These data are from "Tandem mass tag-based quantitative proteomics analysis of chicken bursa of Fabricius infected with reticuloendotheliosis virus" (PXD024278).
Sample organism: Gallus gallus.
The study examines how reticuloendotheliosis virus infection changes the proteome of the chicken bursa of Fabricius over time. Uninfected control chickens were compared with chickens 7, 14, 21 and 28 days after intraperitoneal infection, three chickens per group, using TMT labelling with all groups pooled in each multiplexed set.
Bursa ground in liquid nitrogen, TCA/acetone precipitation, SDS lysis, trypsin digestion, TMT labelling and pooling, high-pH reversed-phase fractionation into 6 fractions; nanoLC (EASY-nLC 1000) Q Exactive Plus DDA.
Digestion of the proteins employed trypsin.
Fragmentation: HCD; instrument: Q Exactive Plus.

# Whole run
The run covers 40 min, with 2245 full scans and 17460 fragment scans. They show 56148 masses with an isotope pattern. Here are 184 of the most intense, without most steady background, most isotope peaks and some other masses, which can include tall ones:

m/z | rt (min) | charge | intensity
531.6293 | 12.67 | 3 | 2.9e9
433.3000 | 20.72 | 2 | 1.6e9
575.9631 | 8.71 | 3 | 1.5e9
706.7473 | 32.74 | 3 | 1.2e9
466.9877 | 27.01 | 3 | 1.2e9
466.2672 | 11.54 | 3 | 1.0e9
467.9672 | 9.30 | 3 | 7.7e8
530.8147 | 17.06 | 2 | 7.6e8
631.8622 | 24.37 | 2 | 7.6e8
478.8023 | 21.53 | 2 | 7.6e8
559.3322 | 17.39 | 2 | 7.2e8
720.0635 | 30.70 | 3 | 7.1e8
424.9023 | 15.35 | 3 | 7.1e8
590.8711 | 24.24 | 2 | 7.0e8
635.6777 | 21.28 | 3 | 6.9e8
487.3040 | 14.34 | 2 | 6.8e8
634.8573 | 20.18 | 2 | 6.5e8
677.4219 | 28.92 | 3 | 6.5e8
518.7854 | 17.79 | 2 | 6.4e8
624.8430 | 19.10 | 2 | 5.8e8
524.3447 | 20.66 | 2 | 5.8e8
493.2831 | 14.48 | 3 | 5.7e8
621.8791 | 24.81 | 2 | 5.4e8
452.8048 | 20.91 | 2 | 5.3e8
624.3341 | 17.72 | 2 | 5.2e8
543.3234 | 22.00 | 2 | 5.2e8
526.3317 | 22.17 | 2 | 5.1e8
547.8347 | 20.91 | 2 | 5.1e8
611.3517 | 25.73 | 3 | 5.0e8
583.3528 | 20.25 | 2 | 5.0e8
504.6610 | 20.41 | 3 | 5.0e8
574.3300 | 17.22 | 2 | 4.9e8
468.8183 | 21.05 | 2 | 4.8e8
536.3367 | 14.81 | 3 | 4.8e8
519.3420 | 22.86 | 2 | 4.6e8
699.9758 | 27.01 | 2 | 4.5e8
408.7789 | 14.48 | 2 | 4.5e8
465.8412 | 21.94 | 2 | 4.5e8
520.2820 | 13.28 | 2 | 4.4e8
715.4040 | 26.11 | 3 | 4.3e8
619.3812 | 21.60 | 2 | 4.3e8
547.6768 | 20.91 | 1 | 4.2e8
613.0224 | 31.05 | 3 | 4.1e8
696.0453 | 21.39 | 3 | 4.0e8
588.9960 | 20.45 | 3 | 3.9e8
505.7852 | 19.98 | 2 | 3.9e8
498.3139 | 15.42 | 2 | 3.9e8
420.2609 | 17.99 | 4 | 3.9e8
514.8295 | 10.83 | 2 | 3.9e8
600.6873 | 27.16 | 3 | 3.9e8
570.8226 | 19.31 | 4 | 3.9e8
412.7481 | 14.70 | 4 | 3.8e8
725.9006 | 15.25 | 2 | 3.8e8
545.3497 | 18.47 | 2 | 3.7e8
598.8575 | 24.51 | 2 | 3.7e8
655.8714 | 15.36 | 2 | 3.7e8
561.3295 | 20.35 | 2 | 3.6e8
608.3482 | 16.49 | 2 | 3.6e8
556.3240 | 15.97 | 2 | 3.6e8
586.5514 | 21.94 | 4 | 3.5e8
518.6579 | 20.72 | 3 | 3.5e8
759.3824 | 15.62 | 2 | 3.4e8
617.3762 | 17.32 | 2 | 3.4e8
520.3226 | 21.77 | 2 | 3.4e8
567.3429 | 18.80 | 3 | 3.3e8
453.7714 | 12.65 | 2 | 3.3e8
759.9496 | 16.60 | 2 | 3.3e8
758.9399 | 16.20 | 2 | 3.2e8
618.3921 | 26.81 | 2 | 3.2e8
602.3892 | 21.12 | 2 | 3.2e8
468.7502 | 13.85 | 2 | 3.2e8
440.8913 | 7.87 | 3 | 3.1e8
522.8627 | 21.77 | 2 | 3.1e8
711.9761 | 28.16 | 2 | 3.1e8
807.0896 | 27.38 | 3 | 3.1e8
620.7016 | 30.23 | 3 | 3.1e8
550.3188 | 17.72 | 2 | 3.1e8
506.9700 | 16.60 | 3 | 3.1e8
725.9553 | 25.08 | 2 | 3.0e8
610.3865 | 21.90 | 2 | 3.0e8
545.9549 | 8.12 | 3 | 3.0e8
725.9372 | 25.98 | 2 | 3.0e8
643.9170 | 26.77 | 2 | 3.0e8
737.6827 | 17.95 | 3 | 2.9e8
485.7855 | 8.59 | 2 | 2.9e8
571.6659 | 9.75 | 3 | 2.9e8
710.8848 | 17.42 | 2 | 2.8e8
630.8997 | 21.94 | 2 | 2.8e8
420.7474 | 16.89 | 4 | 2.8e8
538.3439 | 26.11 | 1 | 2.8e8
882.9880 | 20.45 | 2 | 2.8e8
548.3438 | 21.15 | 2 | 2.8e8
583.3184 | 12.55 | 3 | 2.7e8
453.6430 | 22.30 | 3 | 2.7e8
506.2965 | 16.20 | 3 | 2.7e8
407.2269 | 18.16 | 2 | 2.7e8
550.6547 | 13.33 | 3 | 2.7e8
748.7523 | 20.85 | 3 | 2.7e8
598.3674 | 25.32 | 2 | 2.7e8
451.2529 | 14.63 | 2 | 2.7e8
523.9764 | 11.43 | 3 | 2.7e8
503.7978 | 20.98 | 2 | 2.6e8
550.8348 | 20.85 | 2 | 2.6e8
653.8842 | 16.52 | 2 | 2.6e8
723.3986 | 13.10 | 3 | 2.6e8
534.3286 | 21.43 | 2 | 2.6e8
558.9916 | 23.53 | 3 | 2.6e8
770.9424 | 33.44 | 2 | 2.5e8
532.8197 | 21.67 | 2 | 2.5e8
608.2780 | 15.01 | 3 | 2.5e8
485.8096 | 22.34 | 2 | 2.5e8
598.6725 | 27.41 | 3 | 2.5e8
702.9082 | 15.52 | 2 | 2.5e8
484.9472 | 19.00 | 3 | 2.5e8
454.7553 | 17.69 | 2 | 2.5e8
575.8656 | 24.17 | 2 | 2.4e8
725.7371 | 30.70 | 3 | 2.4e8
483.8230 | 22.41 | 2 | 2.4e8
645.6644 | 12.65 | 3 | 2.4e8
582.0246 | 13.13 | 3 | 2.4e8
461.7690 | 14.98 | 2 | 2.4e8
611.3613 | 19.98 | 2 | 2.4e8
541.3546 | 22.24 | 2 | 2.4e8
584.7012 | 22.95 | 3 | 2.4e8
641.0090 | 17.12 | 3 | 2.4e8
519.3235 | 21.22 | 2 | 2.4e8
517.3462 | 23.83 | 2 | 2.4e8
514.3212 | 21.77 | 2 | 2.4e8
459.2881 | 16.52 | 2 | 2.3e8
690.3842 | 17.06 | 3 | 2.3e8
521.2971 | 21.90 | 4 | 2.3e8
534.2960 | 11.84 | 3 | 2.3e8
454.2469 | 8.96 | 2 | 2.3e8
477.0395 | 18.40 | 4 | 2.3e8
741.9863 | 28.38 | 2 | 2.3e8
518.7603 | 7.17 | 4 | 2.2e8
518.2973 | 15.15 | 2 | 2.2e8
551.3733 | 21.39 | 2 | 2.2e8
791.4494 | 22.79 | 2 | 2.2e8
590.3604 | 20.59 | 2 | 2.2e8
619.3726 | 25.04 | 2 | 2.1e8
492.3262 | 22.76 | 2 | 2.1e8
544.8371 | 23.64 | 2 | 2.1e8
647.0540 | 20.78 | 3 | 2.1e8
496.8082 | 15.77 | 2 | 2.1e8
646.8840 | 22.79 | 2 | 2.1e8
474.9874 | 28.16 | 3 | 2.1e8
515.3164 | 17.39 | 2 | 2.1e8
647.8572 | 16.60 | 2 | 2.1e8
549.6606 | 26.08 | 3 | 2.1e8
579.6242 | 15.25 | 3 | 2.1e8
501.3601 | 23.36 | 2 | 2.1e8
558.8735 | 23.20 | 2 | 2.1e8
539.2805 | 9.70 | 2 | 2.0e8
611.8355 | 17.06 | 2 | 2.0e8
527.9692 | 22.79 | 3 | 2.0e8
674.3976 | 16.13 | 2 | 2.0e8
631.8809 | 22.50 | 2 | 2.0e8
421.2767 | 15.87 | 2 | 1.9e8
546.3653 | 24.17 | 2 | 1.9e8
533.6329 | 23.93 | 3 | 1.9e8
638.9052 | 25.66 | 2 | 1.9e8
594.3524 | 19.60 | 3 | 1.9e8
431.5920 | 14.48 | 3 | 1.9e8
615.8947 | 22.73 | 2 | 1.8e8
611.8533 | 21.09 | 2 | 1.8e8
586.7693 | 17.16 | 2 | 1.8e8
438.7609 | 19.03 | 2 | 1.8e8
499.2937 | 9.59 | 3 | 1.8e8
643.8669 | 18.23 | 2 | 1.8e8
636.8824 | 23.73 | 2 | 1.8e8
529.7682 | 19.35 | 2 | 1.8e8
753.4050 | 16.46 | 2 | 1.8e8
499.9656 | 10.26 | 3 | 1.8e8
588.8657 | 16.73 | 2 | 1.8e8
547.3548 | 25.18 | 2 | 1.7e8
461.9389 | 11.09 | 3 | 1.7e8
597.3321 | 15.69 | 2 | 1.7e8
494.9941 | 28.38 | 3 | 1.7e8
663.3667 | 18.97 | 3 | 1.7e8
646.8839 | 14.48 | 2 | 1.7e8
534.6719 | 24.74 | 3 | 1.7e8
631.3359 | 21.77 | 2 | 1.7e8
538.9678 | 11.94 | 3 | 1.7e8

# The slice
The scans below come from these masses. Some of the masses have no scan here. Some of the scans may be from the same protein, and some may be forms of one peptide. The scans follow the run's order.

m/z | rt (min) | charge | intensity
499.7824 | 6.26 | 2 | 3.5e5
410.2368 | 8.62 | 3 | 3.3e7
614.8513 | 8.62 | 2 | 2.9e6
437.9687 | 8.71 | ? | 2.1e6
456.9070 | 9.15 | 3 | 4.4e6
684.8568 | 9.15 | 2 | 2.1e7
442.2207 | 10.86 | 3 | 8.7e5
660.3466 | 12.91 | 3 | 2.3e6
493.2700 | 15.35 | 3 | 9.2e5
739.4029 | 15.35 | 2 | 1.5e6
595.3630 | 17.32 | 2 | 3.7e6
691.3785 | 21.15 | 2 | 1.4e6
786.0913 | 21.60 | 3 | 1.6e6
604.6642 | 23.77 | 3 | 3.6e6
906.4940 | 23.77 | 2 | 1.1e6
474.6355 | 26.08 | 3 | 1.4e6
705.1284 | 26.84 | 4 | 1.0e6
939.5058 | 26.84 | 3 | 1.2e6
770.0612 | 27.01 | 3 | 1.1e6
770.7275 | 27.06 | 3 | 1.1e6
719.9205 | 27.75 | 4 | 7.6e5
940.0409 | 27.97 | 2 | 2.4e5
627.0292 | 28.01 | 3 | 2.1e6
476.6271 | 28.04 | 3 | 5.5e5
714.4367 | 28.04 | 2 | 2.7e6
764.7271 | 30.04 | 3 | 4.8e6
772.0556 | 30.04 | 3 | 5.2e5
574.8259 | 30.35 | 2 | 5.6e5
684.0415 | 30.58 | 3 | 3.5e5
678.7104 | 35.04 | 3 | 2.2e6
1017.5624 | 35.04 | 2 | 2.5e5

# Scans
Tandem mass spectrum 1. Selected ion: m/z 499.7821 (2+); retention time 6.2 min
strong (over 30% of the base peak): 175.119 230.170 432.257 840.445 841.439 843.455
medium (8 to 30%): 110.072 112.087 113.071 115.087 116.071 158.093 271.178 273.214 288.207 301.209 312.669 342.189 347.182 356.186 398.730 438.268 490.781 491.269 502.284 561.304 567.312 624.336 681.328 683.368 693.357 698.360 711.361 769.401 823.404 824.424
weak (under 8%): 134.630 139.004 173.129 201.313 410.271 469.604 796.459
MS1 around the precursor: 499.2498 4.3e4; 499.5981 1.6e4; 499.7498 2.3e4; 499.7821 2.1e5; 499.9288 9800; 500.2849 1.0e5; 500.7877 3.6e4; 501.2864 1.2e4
Potential peptides:
1. (+229.16)-AHEGSIR (very high, 99%)
From: WD repeat domain 36 (WDR36, A0A8V0YDD9)
Ions assigned:
m/z 110.072: imm H
m/z 112.087: imm R-NH3
m/z 158.093: y1-NH3
m/z 175.119: y1
m/z 230.170: cleaved tag
m/z 271.178: y2-NH3
m/z 273.214: a1
m/z 288.207: y2
m/z 301.209: b1
m/z 312.669: b4++
m/z 347.182: b5-H2O++
m/z 356.186: b5++
m/z 410.271: a2
m/z 432.257: y4
m/z 438.268: b2
m/z 490.781: precursor-H2O++
m/z 491.269: precursor-NH3++
m/z 561.304: y5
m/z 567.312: b3
m/z 624.336: b4
m/z 681.328: y6-NH3
m/z 683.368: a5
m/z 693.357: b5-H2O
m/z 698.360: y6
m/z 711.361: b5

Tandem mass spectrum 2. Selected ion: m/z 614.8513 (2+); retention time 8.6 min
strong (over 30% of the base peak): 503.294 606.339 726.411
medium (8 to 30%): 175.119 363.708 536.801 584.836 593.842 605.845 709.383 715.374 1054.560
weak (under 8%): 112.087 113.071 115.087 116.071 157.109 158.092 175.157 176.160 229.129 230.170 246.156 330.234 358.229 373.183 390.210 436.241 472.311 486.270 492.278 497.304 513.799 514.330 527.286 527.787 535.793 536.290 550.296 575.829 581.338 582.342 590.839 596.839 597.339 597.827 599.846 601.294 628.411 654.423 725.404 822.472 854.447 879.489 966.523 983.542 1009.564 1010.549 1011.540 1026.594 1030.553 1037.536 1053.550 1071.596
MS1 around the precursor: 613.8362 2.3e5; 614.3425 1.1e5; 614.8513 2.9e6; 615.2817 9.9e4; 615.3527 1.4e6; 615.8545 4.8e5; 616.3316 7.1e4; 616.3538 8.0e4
Potential peptides:
1. (+229.16)-QRPDLGSAR (very high, 99%)
From: DNA replication licensing factor MCM4 (MCM4, E1C2U4)
Ions assigned:
m/z 112.087: imm R-NH3
m/z 157.109: y1-H2O
m/z 158.092: y1-NH3
m/z 175.119: y1
m/z 229.129: y2-NH3
m/z 230.170: cleaved tag
m/z 246.156: y2
m/z 330.234: a1
m/z 358.229: b1
m/z 363.708: b4++
m/z 373.183: y4-NH3
m/z 390.210: y4
m/z 436.241: y8++
m/z 486.270: y5-NH3
m/z 492.278: b7++
m/z 497.304: b2-NH3
m/z 503.294: y5
m/z 514.330: b2
m/z 601.294: y6-NH3
m/z 605.845: precursor-H2O++
m/z 606.339: precursor-NH3++
m/z 709.383: b4-NH3
m/z 715.374: y7
m/z 726.411: b4
m/z 822.472: b5-NH3
m/z 854.447: y8-NH3
m/z 879.489: b6-NH3
m/z 966.523: b7-NH3
m/z 983.542: b7

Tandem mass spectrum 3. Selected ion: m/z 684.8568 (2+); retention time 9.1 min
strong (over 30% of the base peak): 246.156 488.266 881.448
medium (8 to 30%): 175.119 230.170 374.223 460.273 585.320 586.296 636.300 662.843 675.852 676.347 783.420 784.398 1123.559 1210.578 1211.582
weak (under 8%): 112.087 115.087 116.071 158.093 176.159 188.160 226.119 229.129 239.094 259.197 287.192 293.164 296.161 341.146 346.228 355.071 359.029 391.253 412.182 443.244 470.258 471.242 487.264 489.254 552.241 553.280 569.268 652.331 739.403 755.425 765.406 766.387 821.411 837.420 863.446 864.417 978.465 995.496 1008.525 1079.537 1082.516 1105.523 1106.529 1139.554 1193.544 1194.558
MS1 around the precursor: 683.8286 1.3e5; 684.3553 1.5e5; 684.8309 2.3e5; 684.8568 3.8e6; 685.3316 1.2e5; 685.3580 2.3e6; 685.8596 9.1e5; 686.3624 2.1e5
Potential peptides:
1. (+229.16)-GSNPPTPQDAR (very high, 99%)
From: DNA replication licensing factor MCM4 (MCM4, E1C2U4)
Ions assigned:
m/z 112.087: imm R-NH3
m/z 158.093: y1-NH3
m/z 175.119: y1
m/z 226.119: int. PQ
m/z 229.129: y2-NH3
m/z 230.170: cleaved tag
m/z 246.156: y2
m/z 259.197: a1
m/z 287.192: b1
m/z 296.161: int. PPT
m/z 341.146: int. PQD
m/z 346.228: a2
m/z 374.223: b2
m/z 412.182: int. PQDA
m/z 460.273: a3
m/z 470.258: b3-H2O
m/z 471.242: b3-NH3
m/z 488.266: b3
m/z 569.268: y5-NH3
m/z 585.320: b4
m/z 586.296: y5
m/z 636.300: int. PPTPQD
m/z 675.852: precursor-H2O++
m/z 676.347: precursor-NH3++
m/z 755.425: a6
m/z 765.406: b6-H2O
m/z 766.387: b6-NH3
m/z 783.420: b6
m/z 784.398: y7
m/z 863.446: b7-NH3
m/z 864.417: y8-NH3
m/z 881.448: y8
m/z 978.465: y9-NH3
m/z 995.496: y9
m/z 1008.525: b8
m/z 1082.516: y10
m/z 1106.529: b9-NH3
m/z 1123.559: b9

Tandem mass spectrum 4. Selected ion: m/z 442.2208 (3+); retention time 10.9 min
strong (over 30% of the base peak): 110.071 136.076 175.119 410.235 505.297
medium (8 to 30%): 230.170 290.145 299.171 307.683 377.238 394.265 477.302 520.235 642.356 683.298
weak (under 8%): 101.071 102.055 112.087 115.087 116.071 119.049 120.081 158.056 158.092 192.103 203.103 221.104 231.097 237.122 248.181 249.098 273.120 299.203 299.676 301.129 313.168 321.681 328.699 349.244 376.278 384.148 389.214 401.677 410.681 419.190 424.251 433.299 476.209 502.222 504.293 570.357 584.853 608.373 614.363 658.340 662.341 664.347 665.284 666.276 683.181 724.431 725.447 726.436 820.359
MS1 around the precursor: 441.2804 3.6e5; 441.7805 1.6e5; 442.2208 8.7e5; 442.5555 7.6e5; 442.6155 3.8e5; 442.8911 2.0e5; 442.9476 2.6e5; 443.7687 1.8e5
Potential peptides:
1. (+229.16)-FQHYTEDR (very high, 99%)
From: ATP binding cassette subfamily A member 3 (ABCA3, A0A8V0Z1U4)
Ions assigned:
m/z 101.071: imm Q
m/z 102.055: imm E
m/z 110.071: imm H
m/z 112.087: imm R-NH3
m/z 120.081: imm F
m/z 136.076: imm Y
m/z 158.092: y1-NH3
m/z 175.119: y1
m/z 203.103: int. TE-CO
m/z 230.170: cleaved tag
m/z 231.097: int. TE
m/z 273.120: y2-NH3
m/z 290.145: y2
m/z 301.129: int. HY
m/z 313.168: b3-NH3++
m/z 321.681: b3++
m/z 349.244: a1
m/z 377.238: b1
m/z 401.677: y6-H2O++
m/z 410.681: y6++
m/z 419.190: y3
m/z 477.302: a2
m/z 502.222: y4-H2O
m/z 505.297: b2
m/z 520.235: y4
m/z 614.363: a3
m/z 642.356: b3
m/z 665.284: y5-H2O
m/z 666.276: y5-NH3
m/z 683.298: y5
m/z 820.359: y6

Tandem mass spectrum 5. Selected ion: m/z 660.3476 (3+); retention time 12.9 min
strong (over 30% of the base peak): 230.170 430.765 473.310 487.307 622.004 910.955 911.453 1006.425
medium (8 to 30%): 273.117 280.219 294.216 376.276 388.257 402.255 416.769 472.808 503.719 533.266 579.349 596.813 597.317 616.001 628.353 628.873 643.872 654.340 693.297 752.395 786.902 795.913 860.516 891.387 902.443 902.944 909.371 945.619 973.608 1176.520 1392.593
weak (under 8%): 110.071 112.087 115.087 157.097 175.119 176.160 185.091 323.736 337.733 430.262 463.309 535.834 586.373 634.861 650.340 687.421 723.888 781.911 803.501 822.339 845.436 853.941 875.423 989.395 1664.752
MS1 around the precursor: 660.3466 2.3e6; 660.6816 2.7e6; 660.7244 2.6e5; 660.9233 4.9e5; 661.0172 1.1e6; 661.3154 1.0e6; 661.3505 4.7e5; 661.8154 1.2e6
Potential peptides:
1. (+229.16)-K(+229.16)SEGLPSEC(+57.02)GSVRD (very high, 99%)
From: Homeodomain-only protein (HOPX, Q8JHU0)
Ions assigned:
m/z 112.087: imm R-NH3
m/z 157.097: int. PS-CO
m/z 185.091: int. PS
m/z 230.170: cleaved tag
m/z 273.117: y2-NH3
m/z 294.216: b1++
m/z 337.733: b2++
m/z 402.255: b3++
m/z 430.765: b4++
m/z 487.307: b5++
m/z 503.719: y9++
m/z 533.266: y5
m/z 535.834: b6++
m/z 579.349: b7++
m/z 634.861: b8-H2O++
m/z 643.872: b8++
m/z 654.340: precursor-H2O+++
m/z 693.297: y6
m/z 723.888: b9++
m/z 752.395: b10++
m/z 786.902: b11-H2O++
m/z 795.913: b11++
m/z 803.501: b3
m/z 822.339: y7
m/z 860.516: b4
m/z 909.371: y8
m/z 973.608: b5
m/z 989.395: y9-NH3
m/z 1006.425: y9
m/z 1176.520: y11
m/z 1392.593: y13

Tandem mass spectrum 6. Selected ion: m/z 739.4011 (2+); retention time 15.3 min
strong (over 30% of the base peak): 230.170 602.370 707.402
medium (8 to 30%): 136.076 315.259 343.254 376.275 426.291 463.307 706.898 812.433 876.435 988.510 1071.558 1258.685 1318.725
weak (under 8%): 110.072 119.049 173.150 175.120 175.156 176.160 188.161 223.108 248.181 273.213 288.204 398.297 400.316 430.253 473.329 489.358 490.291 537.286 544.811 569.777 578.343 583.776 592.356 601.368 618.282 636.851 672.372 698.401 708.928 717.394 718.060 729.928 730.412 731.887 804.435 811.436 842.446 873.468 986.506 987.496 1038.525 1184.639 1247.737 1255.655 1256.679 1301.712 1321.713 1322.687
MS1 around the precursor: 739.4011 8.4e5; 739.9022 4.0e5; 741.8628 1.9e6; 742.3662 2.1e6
Potential peptides:
1. (+229.16)-LM(+15.99)PSSDPEK(+229.16) (very high, 99%)
From: peptidylprolyl isomerase (FKBP10, A0A8V0ZPD8)
Ions assigned:
m/z 230.170: cleaved tag
m/z 315.259: a1
m/z 343.254: b1
m/z 376.275: y1
m/z 426.291: b2-CH4SO
m/z 490.291: b2
m/z 602.370: y3
m/z 707.402: precursor-CH4SO++
m/z 717.394: y4
m/z 804.435: y5
m/z 812.433: b6-CH4SO
m/z 873.468: y6-H2O
m/z 876.435: b6
m/z 988.510: y7
m/z 1038.525: b8-CH4SO

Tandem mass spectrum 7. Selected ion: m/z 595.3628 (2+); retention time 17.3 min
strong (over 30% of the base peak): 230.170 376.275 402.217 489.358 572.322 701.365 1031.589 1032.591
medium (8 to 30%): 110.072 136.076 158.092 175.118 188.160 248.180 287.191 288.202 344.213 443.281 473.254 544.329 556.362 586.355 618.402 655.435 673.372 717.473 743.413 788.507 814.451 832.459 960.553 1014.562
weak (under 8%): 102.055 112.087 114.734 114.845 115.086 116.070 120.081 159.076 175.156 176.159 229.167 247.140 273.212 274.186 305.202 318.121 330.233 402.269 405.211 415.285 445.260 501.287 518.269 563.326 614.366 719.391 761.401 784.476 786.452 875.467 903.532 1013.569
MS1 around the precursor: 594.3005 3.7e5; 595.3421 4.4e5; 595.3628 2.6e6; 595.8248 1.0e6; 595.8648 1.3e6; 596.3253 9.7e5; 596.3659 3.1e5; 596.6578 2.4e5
Potential peptides:
1. (+229.16)-GDAVELK(+229.16) (very high, 99%)
From: HPS6 biogenesis of lysosomal organelles complex 2 subunit 3 (HPS6, E1C2Y8)
Ions assigned:
m/z 102.055: imm E
m/z 230.170: cleaved tag
m/z 287.191: b1
m/z 376.275: y1
m/z 402.217: b2
m/z 445.260: a3
m/z 473.254: b3
m/z 489.358: y2
m/z 544.329: a4
m/z 572.322: b4
m/z 586.355: precursor-H2O++
m/z 618.402: y3
m/z 673.372: a5
m/z 701.365: b5
m/z 717.473: y4
m/z 786.452: a6
m/z 788.507: y5
m/z 814.451: b6
m/z 903.532: y6
Apparently also in the isolation window: (+229.16)-AEAIELC(+57.02)R/2 at m/z 595.82, with y1 175.118, b3 501.287, b4 614.366, b5 743.413, y6 761.401

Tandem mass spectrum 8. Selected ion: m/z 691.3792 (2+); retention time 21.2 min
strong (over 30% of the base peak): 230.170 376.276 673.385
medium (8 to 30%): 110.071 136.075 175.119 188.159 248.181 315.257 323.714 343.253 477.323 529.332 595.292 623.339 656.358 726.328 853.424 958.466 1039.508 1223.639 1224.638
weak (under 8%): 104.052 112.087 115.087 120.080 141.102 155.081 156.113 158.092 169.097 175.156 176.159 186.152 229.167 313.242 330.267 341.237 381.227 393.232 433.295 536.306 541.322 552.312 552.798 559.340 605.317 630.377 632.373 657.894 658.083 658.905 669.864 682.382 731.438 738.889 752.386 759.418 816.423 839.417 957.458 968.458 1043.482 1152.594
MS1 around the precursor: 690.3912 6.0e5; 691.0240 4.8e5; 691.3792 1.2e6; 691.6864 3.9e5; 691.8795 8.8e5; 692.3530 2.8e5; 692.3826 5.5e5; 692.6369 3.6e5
Potential peptides:
1. (+229.16)-LWTESC(+57.02)K(+229.16) (very high, 99%)
From: Polyprenol dehydrogenase (DHRSX, A0A8V0X591)
Ions assigned:
m/z 230.170: cleaved tag
m/z 315.257: a1
m/z 343.253: b1
m/z 376.276: y1
m/z 529.332: b2
m/z 536.306: y2
m/z 605.317: y3-H2O
m/z 623.339: y3
m/z 630.377: b3
m/z 682.382: precursor-H2O++
m/z 752.386: y4
m/z 759.418: b4
m/z 853.424: y5
m/z 1039.508: y6

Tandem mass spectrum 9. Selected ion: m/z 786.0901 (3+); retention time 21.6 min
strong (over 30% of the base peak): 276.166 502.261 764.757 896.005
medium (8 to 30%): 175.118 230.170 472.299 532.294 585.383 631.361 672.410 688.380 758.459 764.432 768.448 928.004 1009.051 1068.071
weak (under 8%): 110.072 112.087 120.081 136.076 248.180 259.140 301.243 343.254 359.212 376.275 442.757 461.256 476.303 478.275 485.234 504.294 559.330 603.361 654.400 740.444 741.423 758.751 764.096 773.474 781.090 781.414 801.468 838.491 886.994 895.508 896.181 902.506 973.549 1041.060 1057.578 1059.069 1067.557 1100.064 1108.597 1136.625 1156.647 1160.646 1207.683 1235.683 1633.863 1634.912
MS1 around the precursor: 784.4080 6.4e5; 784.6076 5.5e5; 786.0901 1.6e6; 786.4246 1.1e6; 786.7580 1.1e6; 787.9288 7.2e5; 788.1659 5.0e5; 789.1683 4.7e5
Potential peptides:
1. (+229.16)-GSSAVGLTAYVM(+15.99)K(+229.16)DPETR (very high, 99%)
From: DNA replication licensing factor MCM4 (MCM4, E1C2U4)
Ions assigned:
m/z 112.087: imm R-NH3
m/z 136.076: imm Y
m/z 175.118: y1
m/z 230.170: cleaved tag
m/z 259.140: y2-NH3
m/z 276.166: y2
m/z 461.256: b3
m/z 485.234: y4-NH3
m/z 502.261: y4
m/z 504.294: a4
m/z 532.294: b4
m/z 603.361: a5
m/z 631.361: b5
m/z 688.380: b6
m/z 764.757: precursor-CH4SO+++
m/z 773.474: a7
m/z 801.468: b7
m/z 902.506: b8
m/z 928.004: b14++
m/z 973.549: b9
m/z 1041.060: b16++
m/z 1057.578: y7-CH4SO
m/z 1136.625: b10
m/z 1156.647: y8-CH4SO
m/z 1207.683: a11
m/z 1235.683: b11

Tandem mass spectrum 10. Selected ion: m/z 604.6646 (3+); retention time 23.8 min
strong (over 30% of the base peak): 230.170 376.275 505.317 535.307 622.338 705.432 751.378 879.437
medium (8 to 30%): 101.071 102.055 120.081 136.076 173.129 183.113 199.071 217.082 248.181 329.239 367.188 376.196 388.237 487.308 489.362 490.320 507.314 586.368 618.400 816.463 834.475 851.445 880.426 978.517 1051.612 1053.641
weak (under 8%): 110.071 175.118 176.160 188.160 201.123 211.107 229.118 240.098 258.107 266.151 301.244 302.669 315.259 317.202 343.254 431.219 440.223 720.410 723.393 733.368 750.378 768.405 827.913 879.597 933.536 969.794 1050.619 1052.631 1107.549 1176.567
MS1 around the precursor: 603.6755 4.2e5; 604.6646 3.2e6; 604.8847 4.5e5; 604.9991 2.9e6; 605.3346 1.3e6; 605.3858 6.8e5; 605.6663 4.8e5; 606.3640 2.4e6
Potential peptides:
1. (+229.16)-SAFSEQVESLEK(+229.16) (very high, 99%)
From: Biogenesis of lysosomal organelles complex 1 subunit 4 (BLOC1S4, A0A8V0XQL1)
Ions assigned:
m/z 101.071: imm Q
m/z 102.055: imm E
m/z 120.081: imm F
m/z 173.129: int. SL-CO
m/z 183.113: int. SL-H2O
m/z 199.071: int. SE-H2O
m/z 201.123: int. SL
m/z 211.107: int. VE-H2O
m/z 217.082: int. SE
m/z 229.118: int. VE
m/z 230.170: cleaved tag
m/z 240.098: int. EQ-H2O
m/z 258.107: int. EQ
m/z 317.202: b1
m/z 376.275: y1
m/z 388.237: b2
m/z 487.308: y2-H2O
m/z 505.317: y2
m/z 507.314: a3
m/z 535.307: b3
m/z 618.400: y3
m/z 622.338: b4
m/z 705.432: y4
m/z 733.368: b5-H2O
m/z 751.378: b5
m/z 816.463: y5-H2O
m/z 834.475: y5
m/z 851.445: a6
m/z 879.437: b6
m/z 933.536: y6
m/z 1107.549: b8
m/z 1176.567: b9-H2O

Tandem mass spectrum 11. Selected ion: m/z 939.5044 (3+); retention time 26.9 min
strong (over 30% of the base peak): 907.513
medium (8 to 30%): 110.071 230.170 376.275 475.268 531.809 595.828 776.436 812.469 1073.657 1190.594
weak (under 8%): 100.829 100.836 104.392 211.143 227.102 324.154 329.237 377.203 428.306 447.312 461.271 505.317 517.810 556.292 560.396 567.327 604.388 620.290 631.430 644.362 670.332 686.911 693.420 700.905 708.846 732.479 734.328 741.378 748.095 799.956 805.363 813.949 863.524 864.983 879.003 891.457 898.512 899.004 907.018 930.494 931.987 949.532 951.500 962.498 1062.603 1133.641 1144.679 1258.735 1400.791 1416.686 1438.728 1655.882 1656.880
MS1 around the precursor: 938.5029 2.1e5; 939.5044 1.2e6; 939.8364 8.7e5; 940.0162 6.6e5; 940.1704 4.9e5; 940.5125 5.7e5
Potential peptides:
1. (+229.16)-VVPSEAHLAGPLPEPMAN(+0.98)GDVEK(+229.16) (very high, 99%)
From: Na(+)/H(+) exchange regulatory cofactor NHE-RF1 (NHERF1, Q5ZM14)
Ions assigned:
m/z 110.071: imm H
m/z 211.143: int. PL
m/z 227.102: int. PE
m/z 230.170: cleaved tag
m/z 324.154: int. PEP
m/z 329.237: b1
m/z 376.275: y1
m/z 428.306: b2
m/z 475.268: b7++
m/z 505.317: y2
m/z 531.809: b8++
m/z 567.327: b9++
m/z 595.828: b10++
m/z 604.388: y3
m/z 644.362: b11++
m/z 700.905: b12++
m/z 708.846: y11++
m/z 776.436: y5
m/z 812.469: b6
m/z 813.949: b14++
m/z 891.457: y6
m/z 949.532: b7
m/z 962.498: y7
m/z 1062.603: b8
m/z 1133.641: b9
m/z 1190.594: y9
m/z 1400.791: b12
m/z 1416.686: y11

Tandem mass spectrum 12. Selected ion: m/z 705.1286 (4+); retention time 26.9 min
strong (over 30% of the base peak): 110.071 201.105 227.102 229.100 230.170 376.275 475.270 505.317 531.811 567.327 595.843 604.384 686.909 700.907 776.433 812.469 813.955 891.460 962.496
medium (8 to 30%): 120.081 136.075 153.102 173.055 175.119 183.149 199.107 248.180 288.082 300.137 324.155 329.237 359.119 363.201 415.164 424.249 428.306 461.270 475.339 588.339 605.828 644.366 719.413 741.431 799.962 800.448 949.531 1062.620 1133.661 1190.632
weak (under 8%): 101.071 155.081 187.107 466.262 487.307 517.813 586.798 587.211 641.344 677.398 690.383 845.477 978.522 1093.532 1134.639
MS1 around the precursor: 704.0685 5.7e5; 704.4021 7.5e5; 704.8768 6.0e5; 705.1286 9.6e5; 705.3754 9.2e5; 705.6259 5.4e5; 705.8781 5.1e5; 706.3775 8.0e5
Potential peptides:
1. (+229.16)-VVPSEAHLAGPLPEPMAN(+0.98)GDVEK(+229.16) as its M+1 isotope (high, 90%)
From: Na(+)/H(+) exchange regulatory cofactor NHE-RF1 (NHERF1, Q5ZM14)
Ions assigned:
m/z 110.071: imm H
m/z 155.081: int. GP
m/z 173.055: int. N(+0.98)G
m/z 199.107: int. PE-CO
m/z 201.105: int. PM-CO
m/z 227.102: int. PE
m/z 229.100: int. PM
m/z 230.170: cleaved tag
m/z 288.082: int. N(+0.98)GD
m/z 300.137: int. PMA
m/z 324.155: int. PEP
m/z 329.237: b1
m/z 359.119: int. AN(+0.98)GD
m/z 376.275: y1
m/z 415.164: int. PMAN(+0.98)
m/z 428.306: b2
m/z 466.262: b7-H2O++
m/z 475.270: b7++
m/z 487.307: y2-H2O
m/z 505.317: y2
m/z 531.811: b8++
m/z 567.327: b9++
m/z 586.798: y9-H2O++
m/z 587.211: int. PMAN(+0.98)GD
m/z 595.843: b10++
m/z 604.384: y3
m/z 644.366: b11++
m/z 700.907: b12++
m/z 719.413: y4
m/z 741.431: b5
m/z 776.433: y5
m/z 812.469: b6
m/z 813.955: b14++
m/z 891.460: y6
m/z 949.531: b7
m/z 962.496: y7
m/z 1062.620: b8
m/z 1093.532: y8

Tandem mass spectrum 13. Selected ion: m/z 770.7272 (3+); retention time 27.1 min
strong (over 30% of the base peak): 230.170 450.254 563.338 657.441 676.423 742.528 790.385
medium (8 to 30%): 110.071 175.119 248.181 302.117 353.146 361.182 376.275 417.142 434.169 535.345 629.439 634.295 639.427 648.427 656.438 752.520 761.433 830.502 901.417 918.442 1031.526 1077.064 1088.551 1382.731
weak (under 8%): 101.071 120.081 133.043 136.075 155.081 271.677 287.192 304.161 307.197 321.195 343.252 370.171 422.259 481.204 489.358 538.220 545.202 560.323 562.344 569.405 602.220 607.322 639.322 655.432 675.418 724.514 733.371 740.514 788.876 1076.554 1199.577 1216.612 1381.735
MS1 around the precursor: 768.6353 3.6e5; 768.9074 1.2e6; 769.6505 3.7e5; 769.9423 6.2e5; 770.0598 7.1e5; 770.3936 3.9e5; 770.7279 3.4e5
Potential peptides:
1. (+229.16)-GYIIPGM(+15.99)DQGLQGVC(+57.02)IGER as its M+2 isotope (high, 85%)
2. (+229.16)-GYIIP(+15.99)GMDQGLQGVC(+57.02)IGER as its M+2 isotope (very low, 10%)
From: peptidylprolyl isomerase (FKBP10, A0A8V0ZPD8)
Ions assigned (best match):
m/z 101.071: imm Q
m/z 133.043: imm C(cam)
m/z 136.075: imm Y
m/z 155.081: int. PG
m/z 175.119: y1
m/z 230.170: cleaved tag
m/z 287.192: b1
m/z 302.117: int. PGM(+15.99)
m/z 304.161: y2
m/z 361.182: y3
m/z 417.142: int. PGM(+15.99)D
m/z 422.259: a2
m/z 450.254: b2
m/z 535.345: a3
m/z 545.202: int. PGM(+15.99)DQ
m/z 563.338: b3
m/z 602.220: int. PGM(+15.99)DQG
m/z 634.295: y5
m/z 648.427: a4
m/z 676.423: b4
m/z 733.371: y6
m/z 790.385: y7
m/z 830.502: b6
m/z 901.417: y8-NH3
m/z 918.442: y8
m/z 1031.526: y9
m/z 1088.551: y10
m/z 1199.577: y11-NH3
m/z 1216.612: y11

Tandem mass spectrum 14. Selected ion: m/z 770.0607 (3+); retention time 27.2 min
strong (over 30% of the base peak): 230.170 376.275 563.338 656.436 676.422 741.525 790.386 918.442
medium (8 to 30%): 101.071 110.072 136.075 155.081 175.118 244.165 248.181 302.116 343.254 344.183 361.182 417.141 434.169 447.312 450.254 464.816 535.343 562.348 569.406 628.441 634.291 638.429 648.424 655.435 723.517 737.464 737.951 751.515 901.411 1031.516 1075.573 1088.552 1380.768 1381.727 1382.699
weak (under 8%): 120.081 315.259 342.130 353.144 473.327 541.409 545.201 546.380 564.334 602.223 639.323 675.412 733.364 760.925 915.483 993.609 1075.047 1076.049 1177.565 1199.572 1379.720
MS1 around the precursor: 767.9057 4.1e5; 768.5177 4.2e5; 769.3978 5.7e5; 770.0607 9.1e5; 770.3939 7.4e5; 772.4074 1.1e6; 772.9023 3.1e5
Potential peptides:
1. (+229.16)-GYIIPGM(+15.99)DQGLQGVC(+57.02)IGER (very high, 99%)
From: peptidylprolyl isomerase (FKBP10, A0A8V0ZPD8)
Ions assigned:
m/z 101.071: imm Q
m/z 136.075: imm Y
m/z 175.118: y1
m/z 230.170: cleaved tag
m/z 302.116: int. PGM(+15.99)
m/z 361.182: y3
m/z 417.141: int. PGM(+15.99)D
m/z 450.254: b2
m/z 535.343: a3
m/z 545.201: int. PGM(+15.99)DQ
m/z 563.338: b3
m/z 602.223: int. PGM(+15.99)DQG
m/z 634.291: y5
m/z 648.424: a4
m/z 676.422: b4
m/z 733.364: y6
m/z 790.386: y7
m/z 901.411: y8-NH3
m/z 918.442: y8
m/z 1088.552: y10
m/z 1199.572: y11-NH3

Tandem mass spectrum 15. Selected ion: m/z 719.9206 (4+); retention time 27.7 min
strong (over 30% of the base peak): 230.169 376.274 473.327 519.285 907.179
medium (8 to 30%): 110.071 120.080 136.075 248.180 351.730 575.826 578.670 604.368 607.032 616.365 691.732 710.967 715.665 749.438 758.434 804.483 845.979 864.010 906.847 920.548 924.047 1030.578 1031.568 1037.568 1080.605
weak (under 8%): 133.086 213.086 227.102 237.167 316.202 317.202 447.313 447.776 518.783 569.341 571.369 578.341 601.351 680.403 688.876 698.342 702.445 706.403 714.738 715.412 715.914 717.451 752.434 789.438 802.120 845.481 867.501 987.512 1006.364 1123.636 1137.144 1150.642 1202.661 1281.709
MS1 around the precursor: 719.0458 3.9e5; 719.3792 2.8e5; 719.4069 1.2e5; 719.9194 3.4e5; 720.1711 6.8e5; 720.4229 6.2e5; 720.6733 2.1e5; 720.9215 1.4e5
Potential peptides:
1. (+229.16)-K(+229.16)N(+0.98)GYDLPEK(+229.16)LPESLMPK(+229.16) (very high, 99%)
From: RALBP1 associated Eps domain containing 1 (REPS1, A0A8V0XJ00)
Ions assigned:
m/z 136.075: imm Y
m/z 227.102: int. PE
m/z 230.169: cleaved tag
m/z 237.167: y2++
m/z 351.730: b2++
m/z 376.274: y1
m/z 473.327: y2
m/z 519.285: b5++
m/z 575.826: b6++
m/z 578.670: b9+++
m/z 604.368: y3
m/z 616.365: b10+++
m/z 688.876: b8++
m/z 691.732: b12+++
m/z 702.445: b2
m/z 715.412: precursor-H2O++++
m/z 715.665: precursor-NH3++++
m/z 715.914: precursor-NH3++++ isotope
m/z 717.451: y4
m/z 758.434: b14+++
m/z 802.120: b15+++
m/z 804.483: y5
m/z 864.010: y11++
m/z 867.501: b9++
m/z 920.548: y12++
m/z 924.047: b10++
m/z 1030.578: y7
m/z 1037.568: b5
m/z 1080.605: b13++
m/z 1137.144: b14++
m/z 1150.642: b6
m/z 1202.661: b15++

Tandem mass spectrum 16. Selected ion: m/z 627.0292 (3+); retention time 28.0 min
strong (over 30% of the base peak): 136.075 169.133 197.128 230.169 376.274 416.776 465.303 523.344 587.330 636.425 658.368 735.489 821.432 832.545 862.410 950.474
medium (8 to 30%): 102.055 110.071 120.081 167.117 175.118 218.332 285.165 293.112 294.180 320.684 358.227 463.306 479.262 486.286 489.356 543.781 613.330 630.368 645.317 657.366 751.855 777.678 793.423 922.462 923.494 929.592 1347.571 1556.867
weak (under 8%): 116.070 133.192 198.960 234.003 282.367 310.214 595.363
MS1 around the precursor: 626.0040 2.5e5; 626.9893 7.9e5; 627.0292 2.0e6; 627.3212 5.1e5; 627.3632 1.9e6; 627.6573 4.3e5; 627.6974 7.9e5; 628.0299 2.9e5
Potential peptides:
1. (+229.16)-QQTAYEPPVLFK(+229.16) (very high, 99%)
From: Biogenesis of lysosomal organelles complex 1 subunit 4 (BLOC1S4, A0A8V0XQL1)
Ions assigned:
m/z 102.055: imm E
m/z 120.081: imm F
m/z 136.075: imm Y
m/z 169.133: int. PV-CO
m/z 197.128: int. PV
m/z 230.169: cleaved tag
m/z 293.112: int. YE
m/z 294.180: int. PPV
m/z 310.214: int. PVL
m/z 358.227: b1
m/z 376.274: y1
m/z 416.776: y5++
m/z 465.303: y6++
m/z 486.286: b2
m/z 523.344: y2
m/z 587.330: b3
m/z 636.425: y3
m/z 658.368: b4
m/z 735.489: y4
m/z 821.432: b5
m/z 832.545: y5
m/z 929.592: y6
m/z 950.474: b6

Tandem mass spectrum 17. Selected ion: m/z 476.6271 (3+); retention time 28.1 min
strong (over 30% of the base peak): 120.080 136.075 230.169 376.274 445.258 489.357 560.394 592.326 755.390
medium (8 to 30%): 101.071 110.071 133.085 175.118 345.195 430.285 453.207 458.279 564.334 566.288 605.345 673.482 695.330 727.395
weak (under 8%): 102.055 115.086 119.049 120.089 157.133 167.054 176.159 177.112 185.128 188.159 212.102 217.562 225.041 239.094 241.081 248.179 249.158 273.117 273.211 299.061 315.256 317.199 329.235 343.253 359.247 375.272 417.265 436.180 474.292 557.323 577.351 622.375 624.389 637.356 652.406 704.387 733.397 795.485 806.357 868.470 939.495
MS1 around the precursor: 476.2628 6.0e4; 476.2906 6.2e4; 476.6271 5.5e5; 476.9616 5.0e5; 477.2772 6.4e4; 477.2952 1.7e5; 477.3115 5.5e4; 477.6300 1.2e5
Potential peptides:
1. (+229.16)-SQFYIALK(+229.16) (very high, 99%)
From: RALBP1 associated Eps domain containing 1 (REPS1, A0A8V0XJ00)
Ions assigned:
m/z 101.071: imm Q
m/z 120.080: imm F
m/z 136.075: imm Y
m/z 157.133: int. IA-CO
m/z 185.128: int. IA
m/z 230.169: cleaved tag
m/z 317.199: b1
m/z 359.247: y1-NH3
m/z 376.274: y1
m/z 417.265: a2
m/z 445.258: b2
m/z 489.357: y2
m/z 560.394: y3
m/z 564.334: a3
m/z 592.326: b3
m/z 673.482: y4
m/z 727.395: a4
m/z 755.390: b4
m/z 868.470: b5

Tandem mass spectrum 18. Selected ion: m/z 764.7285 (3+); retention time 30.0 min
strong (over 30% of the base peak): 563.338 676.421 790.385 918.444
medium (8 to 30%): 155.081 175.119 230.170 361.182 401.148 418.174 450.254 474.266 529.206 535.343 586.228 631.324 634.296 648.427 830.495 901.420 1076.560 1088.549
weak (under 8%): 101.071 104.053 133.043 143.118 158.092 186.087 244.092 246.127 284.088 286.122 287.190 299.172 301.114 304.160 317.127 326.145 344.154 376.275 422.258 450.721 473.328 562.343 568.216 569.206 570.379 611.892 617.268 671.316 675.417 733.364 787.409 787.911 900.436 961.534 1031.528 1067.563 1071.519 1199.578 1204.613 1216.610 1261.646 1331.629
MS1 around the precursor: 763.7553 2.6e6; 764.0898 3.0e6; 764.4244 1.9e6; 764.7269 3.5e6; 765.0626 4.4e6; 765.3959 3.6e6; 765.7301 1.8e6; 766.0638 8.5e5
Relative to scan 14, the neutral mass is about 16.00 Da lighter. Recurring here: that scan's b4, y1, y3, y5, y6, y7, y8 and y10.
Potential peptides:
1. (+229.16)-GYIIPGMDQGLQGVC(+57.02)IGER (very high, 99%)
From: peptidylprolyl isomerase (FKBP10, A0A8V0ZPD8)
Ions assigned:
m/z 101.071: imm Q
m/z 104.053: imm M
m/z 133.043: imm C(cam)
m/z 155.081: int. PG
m/z 158.092: y1-NH3
m/z 175.119: y1
m/z 186.087: int. QG
m/z 230.170: cleaved tag
m/z 244.092: int. DQ
m/z 286.122: int. PGM
m/z 287.190: b1
m/z 299.172: int. QGL
m/z 301.114: int. DQG
m/z 304.160: y2
m/z 317.127: int. GVC(+57.02)
m/z 344.154: y3-NH3
m/z 361.182: y3
m/z 401.148: int. PGMD
m/z 422.258: a2
m/z 450.254: b2
m/z 450.721: y8-H2O++
m/z 474.266: y4
m/z 529.206: int. PGMDQ
m/z 535.343: a3
m/z 563.338: b3
m/z 586.228: int. PGMDQG
m/z 617.268: y5-NH3
m/z 634.296: y5
m/z 648.427: a4
m/z 676.421: b4
m/z 733.364: y6
m/z 790.385: y7
m/z 830.495: b6
m/z 900.436: y8-H2O
m/z 901.420: y8-NH3
m/z 918.444: y8
m/z 961.534: b7
m/z 1031.528: y9
m/z 1071.519: y10-NH3
m/z 1076.560: b8
m/z 1088.549: y10
m/z 1199.578: y11-NH3
m/z 1204.613: b9
m/z 1216.610: y11
m/z 1261.646: b10
m/z 1331.629: y12

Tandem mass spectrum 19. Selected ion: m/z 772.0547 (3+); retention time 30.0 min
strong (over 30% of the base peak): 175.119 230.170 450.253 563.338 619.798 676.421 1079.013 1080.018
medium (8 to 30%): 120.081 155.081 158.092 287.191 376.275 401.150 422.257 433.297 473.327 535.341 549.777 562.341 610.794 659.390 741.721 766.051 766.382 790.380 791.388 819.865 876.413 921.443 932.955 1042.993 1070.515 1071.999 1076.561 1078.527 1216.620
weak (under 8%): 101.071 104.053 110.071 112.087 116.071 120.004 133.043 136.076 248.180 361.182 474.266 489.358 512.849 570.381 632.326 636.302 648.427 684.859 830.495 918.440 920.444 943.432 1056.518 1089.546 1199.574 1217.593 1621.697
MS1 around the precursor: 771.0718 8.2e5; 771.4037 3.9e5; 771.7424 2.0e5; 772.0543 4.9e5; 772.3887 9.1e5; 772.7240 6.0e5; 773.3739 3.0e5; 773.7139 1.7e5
Potential peptides: none found

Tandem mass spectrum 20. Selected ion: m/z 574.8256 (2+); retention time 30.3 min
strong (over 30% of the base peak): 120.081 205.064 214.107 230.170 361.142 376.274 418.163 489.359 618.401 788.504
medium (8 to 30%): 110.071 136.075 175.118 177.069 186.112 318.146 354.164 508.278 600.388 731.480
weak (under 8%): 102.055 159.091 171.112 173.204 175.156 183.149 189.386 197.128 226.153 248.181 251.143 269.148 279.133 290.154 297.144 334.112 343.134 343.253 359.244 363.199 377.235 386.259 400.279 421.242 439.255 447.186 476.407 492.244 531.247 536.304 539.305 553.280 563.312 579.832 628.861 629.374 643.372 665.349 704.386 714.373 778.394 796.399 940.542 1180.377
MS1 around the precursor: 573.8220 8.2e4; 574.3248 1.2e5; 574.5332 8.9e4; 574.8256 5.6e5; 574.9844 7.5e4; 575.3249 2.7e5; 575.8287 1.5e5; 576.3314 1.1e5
Potential peptides: unknown

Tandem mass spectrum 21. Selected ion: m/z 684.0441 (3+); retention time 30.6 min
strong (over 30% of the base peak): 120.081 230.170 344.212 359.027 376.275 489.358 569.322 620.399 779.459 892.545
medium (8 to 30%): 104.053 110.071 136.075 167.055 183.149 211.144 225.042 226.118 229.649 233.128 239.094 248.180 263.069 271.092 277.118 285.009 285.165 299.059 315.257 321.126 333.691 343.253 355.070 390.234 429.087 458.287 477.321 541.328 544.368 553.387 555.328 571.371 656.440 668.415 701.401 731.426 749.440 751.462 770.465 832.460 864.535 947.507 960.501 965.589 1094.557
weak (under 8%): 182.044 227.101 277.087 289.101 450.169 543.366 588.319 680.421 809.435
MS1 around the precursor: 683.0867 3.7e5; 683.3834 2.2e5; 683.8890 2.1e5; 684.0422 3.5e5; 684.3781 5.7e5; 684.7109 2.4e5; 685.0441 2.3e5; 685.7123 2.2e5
Potential peptides:
1. (+229.16)-NPQPLIFDM(+15.99)EMLK(+229.16) (very high, 99%)
From: AH receptor-interacting protein (AIP, Q7T048)
Ions assigned:
m/z 104.053: imm M
m/z 120.081: imm F
m/z 230.170: cleaved tag
m/z 344.212: b1
m/z 376.275: y1
m/z 489.358: y2
m/z 541.328: a3
m/z 569.322: b3
m/z 620.399: y3
m/z 731.426: y4-H2O
m/z 749.440: y4
m/z 751.462: a5
m/z 779.459: b5
m/z 892.545: b6
m/z 947.507: y6-CH4SO

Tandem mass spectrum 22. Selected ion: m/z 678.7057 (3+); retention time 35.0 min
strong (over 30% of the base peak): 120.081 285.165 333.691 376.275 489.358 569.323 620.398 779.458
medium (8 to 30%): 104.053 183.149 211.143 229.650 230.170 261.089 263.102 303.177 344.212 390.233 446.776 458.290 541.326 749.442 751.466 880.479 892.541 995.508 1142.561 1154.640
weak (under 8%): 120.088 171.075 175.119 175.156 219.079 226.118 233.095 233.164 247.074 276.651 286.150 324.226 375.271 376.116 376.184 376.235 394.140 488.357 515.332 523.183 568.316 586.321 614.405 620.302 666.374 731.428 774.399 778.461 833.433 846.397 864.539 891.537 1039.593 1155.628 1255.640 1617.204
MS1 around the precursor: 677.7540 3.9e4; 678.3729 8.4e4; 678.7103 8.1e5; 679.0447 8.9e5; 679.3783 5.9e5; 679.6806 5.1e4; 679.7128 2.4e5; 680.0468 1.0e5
Relative to scan 21, the neutral mass is about 16.02 Da lighter. Recurring here: scan 21's b1, b3, b5, b6, y1, y2, y3 and y4.
Potential peptides:
1. (+229.16)-NPQPLIFDMEMLK(+229.16) (high, 90%)
From: AH receptor-interacting protein (AIP, Q7T048)
Ions assigned:
m/z 104.053: imm M
m/z 120.081: imm F
m/z 183.149: int. PL-CO
m/z 211.143: int. PL
m/z 219.079: int. DM-CO
m/z 226.118: int. PQ
m/z 230.170: cleaved tag
m/z 233.095: int. ME-CO
m/z 247.074: int. DM
m/z 261.089: int. ME
m/z 263.102: int. FD
m/z 324.226: int. PLI
m/z 344.212: b1
m/z 376.116: int. DME
m/z 376.184: int. IFD
m/z 376.275: y1
m/z 394.140: int. FDM
m/z 489.358: y2
m/z 523.183: int. FDME
m/z 541.326: a3
m/z 569.323: b3
m/z 586.321: int. PLIFD
m/z 620.398: y3
m/z 666.374: b4
m/z 731.428: y4-H2O
m/z 749.442: y4
m/z 751.466: a5
m/z 779.458: b5
m/z 880.479: y5
m/z 892.541: b6
m/z 995.508: y6
m/z 1154.640: b8

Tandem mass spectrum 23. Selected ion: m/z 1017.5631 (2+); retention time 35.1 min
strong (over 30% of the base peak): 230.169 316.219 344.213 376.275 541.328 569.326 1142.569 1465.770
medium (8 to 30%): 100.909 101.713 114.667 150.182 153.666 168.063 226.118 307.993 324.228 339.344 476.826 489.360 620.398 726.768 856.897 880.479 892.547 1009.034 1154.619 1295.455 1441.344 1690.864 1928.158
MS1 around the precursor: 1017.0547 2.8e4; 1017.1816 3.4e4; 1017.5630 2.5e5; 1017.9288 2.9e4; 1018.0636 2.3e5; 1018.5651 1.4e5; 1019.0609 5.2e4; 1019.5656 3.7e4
Same neutral mass as scan 22, at another charge and at about the same time. Recurring here: scan 22's b1, b3, b6, y1, y2, y3 and y5.
Potential peptides:
1. (+229.16)-NPQPLIFDMEMLK(+229.16) (very high, 99%)
From: AH receptor-interacting protein (AIP, Q7T048)
Ions assigned:
m/z 226.118: int. PQ
m/z 230.169: cleaved tag
m/z 316.219: a1
m/z 324.228: int. PLI
m/z 344.213: b1
m/z 376.275: y1
m/z 489.360: y2
m/z 541.328: a3
m/z 569.326: b3
m/z 620.398: y3
m/z 880.479: y5
m/z 892.547: b6
m/z 1009.034: precursor-NH3++
m/z 1142.569: y7

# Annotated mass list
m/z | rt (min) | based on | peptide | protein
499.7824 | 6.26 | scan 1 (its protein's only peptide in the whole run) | (+229.16)-AHEGSIR | WDR36 (rests on one peptide)
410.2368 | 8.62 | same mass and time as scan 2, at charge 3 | (+229.16)-QRPDLGSAR | MCM4
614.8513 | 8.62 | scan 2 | (+229.16)-QRPDLGSAR | MCM4
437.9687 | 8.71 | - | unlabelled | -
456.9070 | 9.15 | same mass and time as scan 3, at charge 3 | (+229.16)-GSNPPTPQDAR | MCM4
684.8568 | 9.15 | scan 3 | (+229.16)-GSNPPTPQDAR | MCM4
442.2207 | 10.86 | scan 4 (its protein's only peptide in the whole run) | (+229.16)-FQHYTEDR | ABCA3 (rests on one peptide)
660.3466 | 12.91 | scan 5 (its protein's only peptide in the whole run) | (+229.16)-K(+229.16)SEGLPSEC(+57.02)GSVRD | HOPX (rests on one peptide)
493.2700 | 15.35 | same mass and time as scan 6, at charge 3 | (+229.16)-LM(+15.99)PSSDPEK(+229.16) | FKBP10
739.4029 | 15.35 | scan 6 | (+229.16)-LM(+15.99)PSSDPEK(+229.16) | FKBP10
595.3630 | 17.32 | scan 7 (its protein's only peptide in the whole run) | (+229.16)-GDAVELK(+229.16) | HPS6 (rests on one peptide)
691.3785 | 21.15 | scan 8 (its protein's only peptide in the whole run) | (+229.16)-LWTESC(+57.02)K(+229.16) | DHRSX (rests on one peptide)
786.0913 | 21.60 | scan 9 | (+229.16)-GSSAVGLTAYVM(+15.99)K(+229.16)DPETR | MCM4
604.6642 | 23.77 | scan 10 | (+229.16)-SAFSEQVESLEK(+229.16) | BLOC1S4
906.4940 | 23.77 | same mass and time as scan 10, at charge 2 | (+229.16)-SAFSEQVESLEK(+229.16) | BLOC1S4
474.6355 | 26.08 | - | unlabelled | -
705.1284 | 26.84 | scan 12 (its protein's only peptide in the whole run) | (+229.16)-VVPSEAHLAGPLPEPMAN(+0.98)GDVEK(+229.16) as its M+1 isotope | NHERF1 (rests on one peptide)
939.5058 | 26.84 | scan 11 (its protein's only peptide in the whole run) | (+229.16)-VVPSEAHLAGPLPEPMAN(+0.98)GDVEK(+229.16) | NHERF1 (rests on one peptide)
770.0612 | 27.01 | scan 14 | (+229.16)-GYIIPGM(+15.99)DQGLQGVC(+57.02)IGER | FKBP10
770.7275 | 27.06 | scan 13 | (+229.16)-GYIIPGM(+15.99)DQGLQGVC(+57.02)IGER as its M+2 isotope (site uncertain) | FKBP10
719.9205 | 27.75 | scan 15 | (+229.16)-K(+229.16)N(+0.98)GYDLPEK(+229.16)LPESLMPK(+229.16) | REPS1
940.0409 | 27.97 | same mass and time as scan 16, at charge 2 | (+229.16)-QQTAYEPPVLFK(+229.16) | BLOC1S4
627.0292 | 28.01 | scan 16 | (+229.16)-QQTAYEPPVLFK(+229.16) | BLOC1S4
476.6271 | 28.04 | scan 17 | (+229.16)-SQFYIALK(+229.16) | REPS1
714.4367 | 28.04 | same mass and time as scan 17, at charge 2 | (+229.16)-SQFYIALK(+229.16) | REPS1
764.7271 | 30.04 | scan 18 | (+229.16)-GYIIPGMDQGLQGVC(+57.02)IGER | FKBP10
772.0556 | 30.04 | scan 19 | unlabelled | -
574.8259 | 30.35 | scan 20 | unlabelled | -
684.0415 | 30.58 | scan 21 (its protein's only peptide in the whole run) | (+229.16)-NPQPLIFDM(+15.99)EMLK(+229.16) | AIP (rests on one peptide)
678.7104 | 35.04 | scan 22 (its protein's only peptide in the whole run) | (+229.16)-NPQPLIFDMEMLK(+229.16) | AIP (rests on one peptide)
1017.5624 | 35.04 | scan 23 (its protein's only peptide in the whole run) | (+229.16)-NPQPLIFDMEMLK(+229.16) | AIP (rests on one peptide)

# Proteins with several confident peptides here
- Scans 2, 3 and 9: 3 peptides of DNA replication licensing factor MCM4 (MCM4, E1C2U4). These scans cover residues 18-28, 111-119 and 533-550 of its 859 residues.
- Scans 6, 13, 14 and 18: 2 peptides of peptidylprolyl isomerase (FKBP10, A0A8V0ZPD8). These scans cover residues 303-321 and 562-570 of its 607 residues.
- Scans 10 and 16: 2 peptides of Biogenesis of lysosomal organelles complex 1 subunit 4 (BLOC1S4, A0A8V0XQL1). These scans cover residues 75-86 and 190-201 of its 214 residues.
- Scans 15 and 17: 2 peptides of RALBP1 associated Eps domain containing 1 (REPS1, A0A8V0XJ00). These scans cover residues 67-74 and 355-371 of its 776 residues.